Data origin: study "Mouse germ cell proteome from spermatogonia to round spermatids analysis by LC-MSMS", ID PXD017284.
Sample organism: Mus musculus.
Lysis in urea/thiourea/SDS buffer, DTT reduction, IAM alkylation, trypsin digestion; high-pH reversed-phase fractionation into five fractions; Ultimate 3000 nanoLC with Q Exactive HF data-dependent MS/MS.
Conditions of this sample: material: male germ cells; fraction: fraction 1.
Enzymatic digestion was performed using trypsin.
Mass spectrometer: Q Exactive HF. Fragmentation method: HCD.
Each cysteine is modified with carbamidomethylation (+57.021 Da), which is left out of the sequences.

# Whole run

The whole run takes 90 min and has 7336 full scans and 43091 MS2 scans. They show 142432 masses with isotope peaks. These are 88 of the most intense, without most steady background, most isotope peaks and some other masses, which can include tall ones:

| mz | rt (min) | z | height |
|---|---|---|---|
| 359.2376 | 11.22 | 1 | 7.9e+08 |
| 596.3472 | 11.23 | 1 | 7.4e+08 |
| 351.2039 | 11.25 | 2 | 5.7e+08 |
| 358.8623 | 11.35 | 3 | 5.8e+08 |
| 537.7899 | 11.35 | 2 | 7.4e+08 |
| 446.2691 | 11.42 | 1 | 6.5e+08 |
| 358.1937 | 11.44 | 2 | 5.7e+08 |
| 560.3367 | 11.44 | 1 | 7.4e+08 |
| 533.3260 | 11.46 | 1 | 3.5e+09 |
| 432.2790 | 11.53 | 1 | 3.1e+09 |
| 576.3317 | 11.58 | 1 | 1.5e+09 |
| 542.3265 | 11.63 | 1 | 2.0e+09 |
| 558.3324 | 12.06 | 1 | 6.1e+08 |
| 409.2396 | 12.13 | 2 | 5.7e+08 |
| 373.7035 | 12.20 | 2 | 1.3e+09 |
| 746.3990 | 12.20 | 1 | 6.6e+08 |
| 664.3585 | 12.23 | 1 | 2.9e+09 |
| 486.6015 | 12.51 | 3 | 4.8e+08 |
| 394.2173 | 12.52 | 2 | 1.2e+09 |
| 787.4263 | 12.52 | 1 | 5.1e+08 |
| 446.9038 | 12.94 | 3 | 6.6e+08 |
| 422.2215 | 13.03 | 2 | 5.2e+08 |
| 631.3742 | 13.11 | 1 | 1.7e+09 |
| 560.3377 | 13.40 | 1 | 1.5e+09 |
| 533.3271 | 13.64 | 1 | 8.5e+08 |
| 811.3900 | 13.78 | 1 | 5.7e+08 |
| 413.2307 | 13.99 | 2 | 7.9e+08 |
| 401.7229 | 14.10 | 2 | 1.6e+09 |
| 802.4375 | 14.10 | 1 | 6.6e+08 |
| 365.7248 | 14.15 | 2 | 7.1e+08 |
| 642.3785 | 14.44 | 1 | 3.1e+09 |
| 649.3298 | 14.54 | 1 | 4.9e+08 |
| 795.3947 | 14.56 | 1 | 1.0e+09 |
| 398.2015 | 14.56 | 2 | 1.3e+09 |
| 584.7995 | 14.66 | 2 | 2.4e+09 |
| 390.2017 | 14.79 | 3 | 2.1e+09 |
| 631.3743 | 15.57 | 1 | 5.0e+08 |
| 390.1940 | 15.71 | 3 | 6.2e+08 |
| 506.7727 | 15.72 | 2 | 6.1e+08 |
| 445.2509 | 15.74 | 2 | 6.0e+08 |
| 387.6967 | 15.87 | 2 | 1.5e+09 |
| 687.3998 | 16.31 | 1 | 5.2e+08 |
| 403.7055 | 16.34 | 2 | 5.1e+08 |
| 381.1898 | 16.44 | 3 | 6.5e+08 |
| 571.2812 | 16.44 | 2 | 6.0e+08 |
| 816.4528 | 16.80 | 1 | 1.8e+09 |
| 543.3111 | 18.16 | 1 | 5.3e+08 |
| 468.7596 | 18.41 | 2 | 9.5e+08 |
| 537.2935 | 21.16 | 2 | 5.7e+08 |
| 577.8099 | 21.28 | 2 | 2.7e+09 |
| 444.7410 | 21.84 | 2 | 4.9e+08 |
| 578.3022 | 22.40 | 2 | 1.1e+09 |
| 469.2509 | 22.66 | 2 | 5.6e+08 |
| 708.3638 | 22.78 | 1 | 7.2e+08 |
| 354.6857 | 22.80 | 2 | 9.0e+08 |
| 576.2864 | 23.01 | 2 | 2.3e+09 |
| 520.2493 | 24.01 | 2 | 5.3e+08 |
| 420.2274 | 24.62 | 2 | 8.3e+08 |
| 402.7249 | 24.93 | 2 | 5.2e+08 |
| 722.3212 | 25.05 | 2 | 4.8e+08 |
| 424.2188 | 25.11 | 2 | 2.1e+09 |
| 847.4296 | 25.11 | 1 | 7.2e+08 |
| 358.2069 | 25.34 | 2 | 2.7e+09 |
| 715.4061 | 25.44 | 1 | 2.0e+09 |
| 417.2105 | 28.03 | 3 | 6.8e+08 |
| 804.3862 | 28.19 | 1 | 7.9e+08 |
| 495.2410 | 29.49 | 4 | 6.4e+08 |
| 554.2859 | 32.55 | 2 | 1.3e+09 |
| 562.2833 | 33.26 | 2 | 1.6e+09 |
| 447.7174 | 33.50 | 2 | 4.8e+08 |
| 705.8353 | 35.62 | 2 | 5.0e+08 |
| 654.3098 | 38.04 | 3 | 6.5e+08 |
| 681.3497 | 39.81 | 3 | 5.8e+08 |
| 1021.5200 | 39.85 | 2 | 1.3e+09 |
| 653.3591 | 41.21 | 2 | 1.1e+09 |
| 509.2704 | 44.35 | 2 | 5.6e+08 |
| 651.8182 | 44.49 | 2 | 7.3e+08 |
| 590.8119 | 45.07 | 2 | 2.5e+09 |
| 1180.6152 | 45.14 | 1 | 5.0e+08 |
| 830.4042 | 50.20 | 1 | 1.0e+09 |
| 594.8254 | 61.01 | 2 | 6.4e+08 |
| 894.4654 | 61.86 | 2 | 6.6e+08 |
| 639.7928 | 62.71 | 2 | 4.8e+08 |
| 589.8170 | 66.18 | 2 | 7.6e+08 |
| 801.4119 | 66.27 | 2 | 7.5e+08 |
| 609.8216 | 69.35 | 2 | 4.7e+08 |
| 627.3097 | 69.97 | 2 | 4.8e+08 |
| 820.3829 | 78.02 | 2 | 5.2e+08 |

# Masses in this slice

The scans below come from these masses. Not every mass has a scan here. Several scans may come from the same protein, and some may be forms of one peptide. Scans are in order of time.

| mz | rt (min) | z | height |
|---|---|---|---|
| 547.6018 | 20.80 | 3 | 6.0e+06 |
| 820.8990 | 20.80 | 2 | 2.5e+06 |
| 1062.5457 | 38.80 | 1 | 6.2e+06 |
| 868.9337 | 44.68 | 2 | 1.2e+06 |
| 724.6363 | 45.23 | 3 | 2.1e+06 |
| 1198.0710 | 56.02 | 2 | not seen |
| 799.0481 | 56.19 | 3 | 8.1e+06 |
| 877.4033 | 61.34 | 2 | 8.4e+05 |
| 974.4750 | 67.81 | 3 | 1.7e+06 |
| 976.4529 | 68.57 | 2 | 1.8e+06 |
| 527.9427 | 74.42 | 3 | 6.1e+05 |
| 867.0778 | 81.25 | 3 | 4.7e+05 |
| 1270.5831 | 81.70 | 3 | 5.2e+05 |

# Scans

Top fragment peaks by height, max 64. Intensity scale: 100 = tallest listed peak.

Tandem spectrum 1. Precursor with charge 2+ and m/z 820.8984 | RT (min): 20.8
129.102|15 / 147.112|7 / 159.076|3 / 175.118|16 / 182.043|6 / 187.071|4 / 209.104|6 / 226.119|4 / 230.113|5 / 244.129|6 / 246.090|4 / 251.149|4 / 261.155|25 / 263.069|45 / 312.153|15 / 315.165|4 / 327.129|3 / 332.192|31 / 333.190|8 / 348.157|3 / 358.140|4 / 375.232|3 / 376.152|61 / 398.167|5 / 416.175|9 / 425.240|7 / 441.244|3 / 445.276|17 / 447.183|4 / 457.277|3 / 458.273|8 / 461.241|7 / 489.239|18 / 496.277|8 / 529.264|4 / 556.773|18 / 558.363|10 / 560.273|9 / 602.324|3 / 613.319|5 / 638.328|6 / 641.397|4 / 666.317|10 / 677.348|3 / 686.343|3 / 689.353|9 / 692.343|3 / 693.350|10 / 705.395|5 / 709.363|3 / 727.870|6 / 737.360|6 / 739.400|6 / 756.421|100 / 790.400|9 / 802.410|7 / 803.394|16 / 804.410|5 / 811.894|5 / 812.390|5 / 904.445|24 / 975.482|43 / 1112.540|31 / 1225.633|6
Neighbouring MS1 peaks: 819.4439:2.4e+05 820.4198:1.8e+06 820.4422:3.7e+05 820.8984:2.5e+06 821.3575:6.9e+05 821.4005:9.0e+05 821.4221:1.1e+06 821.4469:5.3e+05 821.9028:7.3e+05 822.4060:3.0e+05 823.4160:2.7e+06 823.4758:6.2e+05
Best hit: GETGALHANTSGSPSVR
Certainty: very high, 99%
From: Ubiquinone biosynthesis O-methyltransferase, mitochondrial (Coq3, Q8BMS4)
Assignments:
y(1) +R: 175.12
y(4) +PSV: 458.27
y(6) +GS: 602.32
y(7) +S: 689.35
y(8) +T: 790.40
y(9) +N: 904.45
y(10) +A: 975.48
y(11) +H: 1112.54
y(11)++: 556.77
y(12) +L: 1225.63
y(12)++: 613.32
y(14)++ +GA: 677.35
y(15)++ +T: 727.87
b(2) +GE: 187.07
b(5) +TGA: 416.18
b(6) +L: 529.26
b(7) +H: 666.32
b(8) +A: 737.36
y(4)-NH3: 441.24
b(4)-H2O: 327.13
b(5)-H2O: 398.17
a(2): 159.08
a(7): 638.33
a(8): 709.36
parent-H2O++: 811.89
parent-NH3++: 812.39
internal-TGA: 230.11

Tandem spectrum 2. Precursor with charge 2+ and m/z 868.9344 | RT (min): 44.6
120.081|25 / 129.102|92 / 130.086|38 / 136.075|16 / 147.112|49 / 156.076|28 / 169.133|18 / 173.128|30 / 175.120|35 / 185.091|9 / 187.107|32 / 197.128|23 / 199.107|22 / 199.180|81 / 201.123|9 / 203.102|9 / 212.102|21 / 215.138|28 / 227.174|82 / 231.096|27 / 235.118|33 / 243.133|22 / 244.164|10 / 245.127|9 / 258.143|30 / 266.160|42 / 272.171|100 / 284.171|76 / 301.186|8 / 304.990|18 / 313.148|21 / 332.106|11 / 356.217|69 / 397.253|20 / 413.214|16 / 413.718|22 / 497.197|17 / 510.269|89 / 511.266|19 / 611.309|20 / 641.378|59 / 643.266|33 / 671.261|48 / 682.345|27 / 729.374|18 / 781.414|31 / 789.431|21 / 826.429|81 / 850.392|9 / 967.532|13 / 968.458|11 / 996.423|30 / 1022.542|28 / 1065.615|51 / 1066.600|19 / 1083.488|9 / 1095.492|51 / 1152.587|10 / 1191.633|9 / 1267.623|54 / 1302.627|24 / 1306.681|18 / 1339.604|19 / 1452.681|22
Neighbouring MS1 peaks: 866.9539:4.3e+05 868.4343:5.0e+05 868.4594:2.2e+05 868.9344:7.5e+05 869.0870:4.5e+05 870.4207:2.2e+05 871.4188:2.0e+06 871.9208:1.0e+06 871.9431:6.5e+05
Best hit: TETSDHPEVVPFLHK selected as M+1
Certainty: very high, 99%
From: Death domain-associated protein 6 (Daxx, O35613)
Assignments:
y(1) +K: 147.11
y(2) +H: 284.17
y(3) +L: 397.25
y(5) +PF: 641.38
y(9): 1065.62
b(2) +TE: 231.10
b(6): 671.26
b(9) +PEV: 996.42
b(10) +V: 1095.49
b(12) +PF: 1339.60
b(13) +L: 1452.68
y(1)-H2O: 129.10
y(1)-NH3: 130.09
y(2)-H2O: 266.16
a(2): 203.10
a(6): 643.27
immonium F: 120.08

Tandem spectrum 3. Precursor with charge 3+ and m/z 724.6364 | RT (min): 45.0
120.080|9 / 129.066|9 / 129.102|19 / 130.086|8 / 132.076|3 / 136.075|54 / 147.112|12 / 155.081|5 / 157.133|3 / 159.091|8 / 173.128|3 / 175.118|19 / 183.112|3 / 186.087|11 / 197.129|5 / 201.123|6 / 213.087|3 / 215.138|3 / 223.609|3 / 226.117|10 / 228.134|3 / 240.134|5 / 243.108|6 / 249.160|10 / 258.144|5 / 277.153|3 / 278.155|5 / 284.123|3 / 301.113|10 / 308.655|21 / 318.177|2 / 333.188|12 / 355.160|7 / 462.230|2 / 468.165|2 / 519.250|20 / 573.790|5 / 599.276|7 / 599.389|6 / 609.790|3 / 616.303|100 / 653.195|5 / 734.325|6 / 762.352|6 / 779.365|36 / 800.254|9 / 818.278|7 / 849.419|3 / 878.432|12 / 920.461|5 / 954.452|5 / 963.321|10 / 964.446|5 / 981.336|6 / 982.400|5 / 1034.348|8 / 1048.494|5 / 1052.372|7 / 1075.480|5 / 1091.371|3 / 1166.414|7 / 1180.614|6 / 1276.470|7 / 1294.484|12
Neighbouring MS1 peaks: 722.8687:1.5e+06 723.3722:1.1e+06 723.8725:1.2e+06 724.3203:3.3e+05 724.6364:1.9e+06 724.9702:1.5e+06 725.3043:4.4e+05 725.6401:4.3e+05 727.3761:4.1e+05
Best hit: EN[Deamidated]ECHFYAGGQVYPGEASR
Certainty: high, 95%
From: Peroxiredoxin-4 (Prdx4, O08807)
Assignments:
y(1) +R: 175.12
y(3) +AS: 333.19
y(4) +E: 462.23
y(5) +G: 519.25
y(6) +P: 616.30
y(6)++: 308.66
y(7) +Y: 779.37
y(8) +V: 878.43
b(6): 818.28
b(7) +Y: 981.34
b(8) +A: 1052.37
b(10) +GG: 1166.41
b(11) +Q: 1294.48
y(6)-NH3: 599.28
b(5)-H2O: 653.20
b(7)-H2O: 963.32
b(11)-H2O: 1276.47
internal-AG: 129.07
internal-PG: 155.08
internal-GQ: 186.09
internal-QV: 228.13
internal-GGQ: 243.11
internal-PGE: 284.12
internal-PGEA: 355.16
immonium F: 120.08
immonium Y: 136.08

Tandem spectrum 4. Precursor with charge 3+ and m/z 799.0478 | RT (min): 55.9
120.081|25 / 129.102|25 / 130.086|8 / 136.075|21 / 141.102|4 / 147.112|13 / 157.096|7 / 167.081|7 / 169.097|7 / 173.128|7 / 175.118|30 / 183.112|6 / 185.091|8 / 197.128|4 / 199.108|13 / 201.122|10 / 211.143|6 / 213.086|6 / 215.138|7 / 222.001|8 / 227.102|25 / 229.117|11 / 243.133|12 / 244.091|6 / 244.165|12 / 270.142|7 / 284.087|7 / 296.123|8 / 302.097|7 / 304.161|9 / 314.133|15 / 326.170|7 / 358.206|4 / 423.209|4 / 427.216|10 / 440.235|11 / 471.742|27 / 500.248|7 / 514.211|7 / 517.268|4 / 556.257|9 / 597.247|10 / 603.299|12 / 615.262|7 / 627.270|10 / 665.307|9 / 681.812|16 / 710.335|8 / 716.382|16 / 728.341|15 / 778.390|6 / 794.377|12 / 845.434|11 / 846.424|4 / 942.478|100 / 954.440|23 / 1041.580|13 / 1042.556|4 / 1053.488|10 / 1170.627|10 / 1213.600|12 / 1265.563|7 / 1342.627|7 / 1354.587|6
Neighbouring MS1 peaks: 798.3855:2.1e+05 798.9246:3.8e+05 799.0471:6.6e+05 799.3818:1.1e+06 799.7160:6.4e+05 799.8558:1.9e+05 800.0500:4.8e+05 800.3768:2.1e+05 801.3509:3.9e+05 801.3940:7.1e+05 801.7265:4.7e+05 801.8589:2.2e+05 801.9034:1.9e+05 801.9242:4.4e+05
Best hit: IPATEDTPEVEGDVPELYHQR
Certainty: very high, 99%
From: KIF-binding protein (Kifbp, Q6ZPU9)
Assignments:
y(1) +R: 175.12
y(3) +HQ: 440.24
y(4) +Y: 603.30
y(5) +L: 716.38
y(7) +PE: 942.48
y(7)++: 471.74
y(10) +GDV: 1213.60
y(11) +E: 1342.63
b(2) +IP: 211.14
b(7): 728.34
b(9) +PE: 954.44
b(13): 1354.59
b(7)-H2O: 710.34
internal-PA-CO: 141.10
internal-PA: 169.10
internal-VP: 197.13
internal-TP: 199.11
internal-EV-CO: 201.12
internal-EL-CO: 215.14
internal-PE: 227.10
internal-EV: 229.12
internal-EL: 243.13
internal-PAT: 270.14
internal-EGD-H2O: 284.09
internal-DTP-H2O: 296.12
internal-EGD: 302.10
internal-DTP: 314.13
internal-PEV: 326.17
internal-TPEV: 427.22
internal-PATED: 514.21
internal-PATEDT: 615.26
immonium Y: 136.08

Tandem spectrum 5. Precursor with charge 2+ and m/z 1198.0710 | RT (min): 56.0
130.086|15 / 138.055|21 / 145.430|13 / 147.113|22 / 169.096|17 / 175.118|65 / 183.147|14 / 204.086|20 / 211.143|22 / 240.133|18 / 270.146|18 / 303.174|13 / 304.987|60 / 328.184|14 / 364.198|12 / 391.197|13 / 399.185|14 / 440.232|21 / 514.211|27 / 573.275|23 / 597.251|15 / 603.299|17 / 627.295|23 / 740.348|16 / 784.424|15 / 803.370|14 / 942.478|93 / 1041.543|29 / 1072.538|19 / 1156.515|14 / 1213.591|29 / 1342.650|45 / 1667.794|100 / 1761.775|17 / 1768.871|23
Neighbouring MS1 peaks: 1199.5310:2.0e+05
The same neutral mass as scan 4, in a different charge state and at about the same time. Recurring here: scan 4's b(2), y(1), y(3), y(4), y(7), y(10) and y(11).
Best hit: IPATEDTPEVEGDVPELYHQR
Certainty: very high, 99%
From: KIF-binding protein (Kifbp, Q6ZPU9)
Assignments:
y(1) +R: 175.12
y(2) +Q: 303.17
y(3) +H: 440.23
y(4) +Y: 603.30
y(7) +PEL: 942.48
y(8) +V: 1041.54
y(10) +GD: 1213.59
y(11) +E: 1342.65
y(14) +PEV: 1667.79
y(15) +T: 1768.87
b(2) +IP: 211.14
b(6): 627.30
a(2): 183.15
internal-PA: 169.10
internal-PAT: 270.15
internal-PATE: 399.19
internal-PATED: 514.21

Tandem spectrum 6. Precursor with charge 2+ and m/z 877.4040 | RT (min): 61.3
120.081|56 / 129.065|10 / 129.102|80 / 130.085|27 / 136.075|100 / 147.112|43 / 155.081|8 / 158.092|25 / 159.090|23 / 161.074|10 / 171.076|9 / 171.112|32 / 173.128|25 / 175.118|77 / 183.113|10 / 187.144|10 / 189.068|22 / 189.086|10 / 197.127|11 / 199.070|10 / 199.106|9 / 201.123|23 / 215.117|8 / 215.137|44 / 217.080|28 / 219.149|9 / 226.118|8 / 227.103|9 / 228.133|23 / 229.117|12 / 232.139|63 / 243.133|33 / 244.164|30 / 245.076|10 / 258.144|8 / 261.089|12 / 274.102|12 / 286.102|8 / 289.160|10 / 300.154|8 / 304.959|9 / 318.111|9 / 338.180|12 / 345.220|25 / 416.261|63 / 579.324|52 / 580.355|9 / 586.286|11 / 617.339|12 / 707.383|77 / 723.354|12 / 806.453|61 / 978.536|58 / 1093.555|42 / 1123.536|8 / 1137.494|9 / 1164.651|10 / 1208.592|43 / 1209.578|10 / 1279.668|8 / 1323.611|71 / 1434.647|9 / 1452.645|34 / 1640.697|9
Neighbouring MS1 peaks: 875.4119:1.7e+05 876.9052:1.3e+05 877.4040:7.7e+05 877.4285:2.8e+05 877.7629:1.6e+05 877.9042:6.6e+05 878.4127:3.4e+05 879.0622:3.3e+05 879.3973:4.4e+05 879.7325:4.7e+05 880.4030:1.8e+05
Best hit: LGMEN[Deamidated]DDTAVQYAIGR
Certainty: very high, 99%
From: Cleavage stimulation factor subunit 1 (Cstf1, Q99LC2)
Assignments:
y(1) +R: 175.12
y(2) +G: 232.14
y(3) +I: 345.22
y(4) +A: 416.26
y(5) +Y: 579.32
y(6) +Q: 707.38
y(7) +V: 806.45
y(9) +TA: 978.54
y(10) +D: 1093.56
y(11) +D: 1208.59
y(12) +N[Deamidated]: 1323.61
y(13) +E: 1452.65
y(15) +GM: 1640.70
b(2) +LG: 171.11
y(1)-NH3: 158.09
y(2)-NH3: 215.12
y(13)-H2O: 1434.65
internal-GM-CO: 161.07
internal-GM: 189.07
internal-DT-CO: 189.09
internal-DT-H2O: 199.07
internal-DT: 217.08
internal-VQ: 228.13
internal-EN[Deamidated]: 245.08
internal-ME: 261.09
internal-GME: 318.11
immonium Y: 136.08

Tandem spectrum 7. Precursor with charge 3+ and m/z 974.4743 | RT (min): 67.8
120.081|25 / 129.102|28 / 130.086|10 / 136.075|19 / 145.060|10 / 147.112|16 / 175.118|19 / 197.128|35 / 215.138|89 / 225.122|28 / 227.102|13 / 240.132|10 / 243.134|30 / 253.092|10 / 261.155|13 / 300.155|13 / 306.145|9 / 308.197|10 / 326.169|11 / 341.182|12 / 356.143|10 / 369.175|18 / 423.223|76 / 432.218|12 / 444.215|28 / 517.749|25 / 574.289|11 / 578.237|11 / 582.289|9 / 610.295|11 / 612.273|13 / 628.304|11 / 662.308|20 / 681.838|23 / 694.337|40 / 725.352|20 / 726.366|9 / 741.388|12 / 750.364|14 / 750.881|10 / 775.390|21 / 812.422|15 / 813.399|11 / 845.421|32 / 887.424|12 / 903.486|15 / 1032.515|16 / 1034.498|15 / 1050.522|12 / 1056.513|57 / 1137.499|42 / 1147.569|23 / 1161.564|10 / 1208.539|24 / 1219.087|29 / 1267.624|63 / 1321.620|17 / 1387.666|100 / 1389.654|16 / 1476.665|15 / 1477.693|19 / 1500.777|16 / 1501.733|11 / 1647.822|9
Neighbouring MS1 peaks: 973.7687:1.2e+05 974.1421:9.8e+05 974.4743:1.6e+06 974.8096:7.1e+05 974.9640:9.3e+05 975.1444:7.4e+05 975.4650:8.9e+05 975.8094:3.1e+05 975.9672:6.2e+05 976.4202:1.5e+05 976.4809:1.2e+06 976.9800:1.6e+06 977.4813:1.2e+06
Best hit: EIGSPPLDPTEHFLPEEEKLTEQER selected as M+1
Certainty: very high, 99%
From: KIF-binding protein (Kifbp, Q6ZPU9)
Assignments:
y(1) +R: 175.12
y(3) +QE: 432.22
y(5) +TE: 662.31
y(6) +L: 775.39
y(7) +K: 903.49
y(8) +E: 1032.52
y(9) +E: 1161.56
y(11) +PE: 1387.67
y(11)++: 694.34
y(12)++ +L: 750.88
y(13) +F: 1647.82
y(17)++: 1056.51
y(20)++ +PLD: 1219.09
y(21)++ +P: 1267.62
b(2) +EI: 243.13
b(3) +G: 300.16
b(2)-H2O: 225.12
b(4)-H2O: 369.18
b(12)-H2O++: 628.30
a(2): 215.14
internal-GS: 145.06
internal-PE: 227.10
internal-PPL: 308.20
internal-PLD: 326.17
internal-PEE: 356.14
internal-PPLD: 423.22
internal-PTEHF: 612.27
internal-PEEEKL: 726.37
immonium F: 120.08

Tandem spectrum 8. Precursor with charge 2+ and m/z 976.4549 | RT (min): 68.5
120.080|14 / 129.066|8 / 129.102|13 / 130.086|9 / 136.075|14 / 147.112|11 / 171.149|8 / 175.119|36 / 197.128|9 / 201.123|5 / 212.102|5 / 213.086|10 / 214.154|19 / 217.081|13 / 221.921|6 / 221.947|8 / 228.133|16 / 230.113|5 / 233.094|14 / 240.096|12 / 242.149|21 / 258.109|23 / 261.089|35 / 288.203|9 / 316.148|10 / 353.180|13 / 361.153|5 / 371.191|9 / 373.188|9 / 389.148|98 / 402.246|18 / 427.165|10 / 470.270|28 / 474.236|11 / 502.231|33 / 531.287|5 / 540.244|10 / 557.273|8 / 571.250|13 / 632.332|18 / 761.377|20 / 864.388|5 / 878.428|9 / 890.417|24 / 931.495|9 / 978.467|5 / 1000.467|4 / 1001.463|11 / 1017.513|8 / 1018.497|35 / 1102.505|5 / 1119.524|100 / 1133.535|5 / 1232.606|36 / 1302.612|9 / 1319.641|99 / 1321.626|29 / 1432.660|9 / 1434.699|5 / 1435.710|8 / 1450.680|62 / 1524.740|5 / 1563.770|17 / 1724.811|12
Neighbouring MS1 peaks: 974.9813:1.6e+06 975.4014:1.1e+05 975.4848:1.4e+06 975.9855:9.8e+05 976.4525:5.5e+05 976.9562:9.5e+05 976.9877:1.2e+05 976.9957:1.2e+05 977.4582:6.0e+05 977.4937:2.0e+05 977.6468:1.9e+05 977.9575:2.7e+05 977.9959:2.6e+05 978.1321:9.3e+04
Best hit: MEQLMSITQEETENLR
Certainty: very high, 99%
From: E3 ubiquitin-protein ligase LRSAM1 (Lrsam1, Q80ZI6)
Assignments:
y(1) +R: 175.12
y(2) +L: 288.20
y(3) +N: 402.25
y(4) +E: 531.29
y(5) +T: 632.33
y(6) +E: 761.38
y(7) +E: 890.42
y(9) +TQ: 1119.52
y(10) +I: 1232.61
y(11) +S: 1319.64
y(12) +M: 1450.68
y(13) +L: 1563.77
b(2) +ME: 261.09
b(3) +Q: 389.15
b(4) +L: 502.23
y(8)-H2O: 1000.47
y(9)-NH3: 1102.51
y(11)-NH3: 1302.61
y(12)-H2O: 1432.66
a(2): 233.09
a(3): 361.15
a(4): 474.24
internal-SI: 201.12
internal-TQ-H2O: 212.10
internal-QL-CO: 214.15
internal-NL: 228.13
internal-TQ: 230.11
internal-EQ-H2O: 240.10
internal-QL: 242.15
internal-EQ: 258.11
internal-EQL-H2O: 353.18
internal-EQL: 371.19
internal-QLM: 373.19

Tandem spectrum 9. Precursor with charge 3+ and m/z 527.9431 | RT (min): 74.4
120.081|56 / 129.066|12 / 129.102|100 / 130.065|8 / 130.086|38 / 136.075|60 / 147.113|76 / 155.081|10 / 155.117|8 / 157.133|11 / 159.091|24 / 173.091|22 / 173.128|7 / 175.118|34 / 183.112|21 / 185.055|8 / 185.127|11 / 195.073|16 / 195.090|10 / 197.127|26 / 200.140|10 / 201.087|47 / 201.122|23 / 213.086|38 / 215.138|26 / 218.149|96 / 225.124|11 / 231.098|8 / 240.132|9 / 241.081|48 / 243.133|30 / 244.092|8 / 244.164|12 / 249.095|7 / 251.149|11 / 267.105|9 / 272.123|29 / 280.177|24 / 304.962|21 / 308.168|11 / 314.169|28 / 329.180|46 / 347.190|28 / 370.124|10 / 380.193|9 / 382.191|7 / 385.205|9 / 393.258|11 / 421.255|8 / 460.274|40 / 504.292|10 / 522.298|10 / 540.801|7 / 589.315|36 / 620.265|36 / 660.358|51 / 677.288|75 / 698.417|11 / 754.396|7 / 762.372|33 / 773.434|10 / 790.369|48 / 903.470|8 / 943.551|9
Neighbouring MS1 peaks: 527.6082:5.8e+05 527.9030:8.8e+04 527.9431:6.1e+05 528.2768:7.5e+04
Best hit: EEELHGILAELEAK selected as M+1
Certainty: very high, 99%
From: E3 ubiquitin-protein ligase LRSAM1 (Lrsam1, Q80ZI6)
Assignments:
y(1) +K: 147.11
y(2) +A: 218.15
y(3) +E: 347.19
y(4) +L: 460.27
y(5) +E: 589.32
y(6) +A: 660.36
y(7) +L: 773.43
y(9) +GI: 943.55
y(10)++ +H: 540.80
y(1)-H2O: 129.10
y(1)-NH3: 130.09
y(2)-H2O: 200.14
y(2)-NH3: 201.12
y(3)-H2O: 329.18
b(2)-H2O: 241.08
b(3)-H2O: 370.12
b(5)-H2O: 620.27
b(6)-H2O: 677.29
b(7)-H2O: 790.37
a(2): 231.10
internal-LA-CO: 157.13
internal-AE-CO: 173.09
internal-LA: 185.13
internal-AE: 201.09
internal-EL-CO: 215.14
internal-EL-H2O: 225.12
internal-EL: 243.13
internal-LH: 251.15
internal-LHG: 308.17
internal-LAE: 314.17
internal-ELH: 380.19
internal-LHGI: 421.26

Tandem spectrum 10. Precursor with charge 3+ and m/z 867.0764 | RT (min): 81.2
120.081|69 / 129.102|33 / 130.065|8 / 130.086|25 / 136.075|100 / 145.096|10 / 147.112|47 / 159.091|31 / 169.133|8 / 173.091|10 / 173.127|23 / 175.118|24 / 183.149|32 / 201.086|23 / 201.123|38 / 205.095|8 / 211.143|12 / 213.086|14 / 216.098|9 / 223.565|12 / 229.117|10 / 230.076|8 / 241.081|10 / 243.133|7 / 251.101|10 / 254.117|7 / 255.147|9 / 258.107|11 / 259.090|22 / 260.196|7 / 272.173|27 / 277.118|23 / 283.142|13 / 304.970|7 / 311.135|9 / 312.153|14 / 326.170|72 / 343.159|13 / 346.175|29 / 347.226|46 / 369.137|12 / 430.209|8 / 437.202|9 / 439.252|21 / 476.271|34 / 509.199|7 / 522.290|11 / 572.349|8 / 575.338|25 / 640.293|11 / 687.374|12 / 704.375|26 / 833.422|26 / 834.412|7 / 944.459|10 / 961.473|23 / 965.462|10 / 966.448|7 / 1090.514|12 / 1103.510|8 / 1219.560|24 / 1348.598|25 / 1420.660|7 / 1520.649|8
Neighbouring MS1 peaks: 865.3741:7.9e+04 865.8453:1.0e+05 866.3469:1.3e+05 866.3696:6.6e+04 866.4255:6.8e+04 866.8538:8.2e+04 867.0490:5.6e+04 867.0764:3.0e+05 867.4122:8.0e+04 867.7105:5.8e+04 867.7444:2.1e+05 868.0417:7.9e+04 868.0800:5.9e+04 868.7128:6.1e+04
Best hit: LSYFEPIDITAEEEQEEVESLK selected as M+1
Certainty: very high, 99%
From: Pantothenate kinase 3 (Pank3, Q8R2W9)
Assignments:
y(1) +K: 147.11
y(2) +L: 260.20
y(3) +S: 347.23
y(4) +E: 476.27
y(5) +V: 575.34
y(6) +E: 704.38
y(7) +E: 833.42
y(8) +Q: 961.47
y(9) +E: 1090.51
y(10) +E: 1219.56
y(11) +E: 1348.60
b(2) +LS: 201.12
b(5) +YFE: 640.29
b(8) +PID: 965.46
y(1)-H2O: 129.10
y(1)-NH3: 130.09
y(8)-NH3: 944.46
b(3)-H2O: 346.18
a(2): 173.13
internal-TA-CO: 145.10
internal-TA: 173.09
internal-PI-CO: 183.15
internal-AE: 201.09
internal-PI: 211.14
internal-ID: 229.12
internal-EE-H2O: 241.08
internal-SY: 251.10
internal-EQ: 258.11
internal-EE: 259.09
internal-FE: 277.12
internal-YF-CO: 283.14
internal-YF: 311.14
internal-PID: 326.17
internal-PIDI: 439.25
immonium F: 120.08
immonium Y: 136.08

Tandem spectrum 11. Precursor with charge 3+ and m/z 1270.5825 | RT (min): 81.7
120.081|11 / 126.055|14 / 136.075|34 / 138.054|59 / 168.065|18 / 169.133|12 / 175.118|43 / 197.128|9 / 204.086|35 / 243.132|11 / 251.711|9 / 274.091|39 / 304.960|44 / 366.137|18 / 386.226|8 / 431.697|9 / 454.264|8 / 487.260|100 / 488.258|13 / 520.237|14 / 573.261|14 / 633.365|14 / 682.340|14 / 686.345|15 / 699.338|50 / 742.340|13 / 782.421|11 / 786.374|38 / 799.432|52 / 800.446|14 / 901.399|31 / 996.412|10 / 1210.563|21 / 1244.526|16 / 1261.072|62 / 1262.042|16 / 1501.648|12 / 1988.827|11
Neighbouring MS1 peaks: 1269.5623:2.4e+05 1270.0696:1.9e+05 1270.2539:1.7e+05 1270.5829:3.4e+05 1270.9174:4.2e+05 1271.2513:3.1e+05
Best hit: ESGLDYYPPSQYLLPVLEQDGAENTQDSPDGPASR selected as M+1
Certainty: low, 60%
From: E3 ubiquitin-protein ligase LRSAM1 (Lrsam1, Q80ZI6), if the peptide is right
Assignments:
y(1) +R: 175.12
y(5): 487.26
y(7) +PD: 699.34
y(8) +S: 786.37
y(9) +D: 901.40
y(15): 1501.65
internal-PVLEQD: 682.34
internal-PPSQYL: 686.35
immonium Y: 136.08

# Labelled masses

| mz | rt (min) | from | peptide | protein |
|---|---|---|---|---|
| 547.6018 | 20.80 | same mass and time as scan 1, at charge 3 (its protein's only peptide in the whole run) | GETGALHANTSGSPSVR | Coq3 (rests on one peptide) |
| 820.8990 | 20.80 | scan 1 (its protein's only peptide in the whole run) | GETGALHANTSGSPSVR | Coq3 (rests on one peptide) |
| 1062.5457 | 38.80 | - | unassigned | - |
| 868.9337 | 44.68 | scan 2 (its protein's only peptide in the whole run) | TETSDHPEVVPFLHK selected as M+1 | Daxx (rests on one peptide) |
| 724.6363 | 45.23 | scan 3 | EN[Deamidated]ECHFYAGGQVYPGEASR | Prdx4 |
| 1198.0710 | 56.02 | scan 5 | IPATEDTPEVEGDVPELYHQR | Kifbp |
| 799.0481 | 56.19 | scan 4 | IPATEDTPEVEGDVPELYHQR | Kifbp |
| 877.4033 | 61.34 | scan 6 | LGMEN[Deamidated]DDTAVQYAIGR | Cstf1 |
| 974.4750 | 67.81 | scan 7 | EIGSPPLDPTEHFLPEEEKLTEQER selected as M+1 | Kifbp |
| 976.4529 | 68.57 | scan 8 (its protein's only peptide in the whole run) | MEQLMSITQEETENLR | Lrsam1 (rests on one peptide) |
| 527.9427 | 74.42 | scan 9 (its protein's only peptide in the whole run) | EEELHGILAELEAK selected as M+1 | Lrsam1 (rests on one peptide) |
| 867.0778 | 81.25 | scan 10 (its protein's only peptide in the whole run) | LSYFEPIDITAEEEQEEVESLK selected as M+1 | Pank3 (rests on one peptide) |
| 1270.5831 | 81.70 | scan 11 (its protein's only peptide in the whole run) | ESGLDYYPPSQYLLPVLEQDGAENTQDSPDGPASR selected as M+1 (uncertain) | Lrsam1, if the peptide is right (rests on one peptide) |

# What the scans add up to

- Scans 4, 5 and 7: 2 peptides of KIF-binding protein (Kifbp, Q6ZPU9). These scans cover residues 171-195 and 282-302 of its 617 residues.
- Scans 8 and 9: 2 peptides of E3 ubiquitin-protein ligase LRSAM1 (Lrsam1, Q80ZI6). These scans cover residues 366-381 and 526-539 of its 727 residues. Scan 11 may belong here too.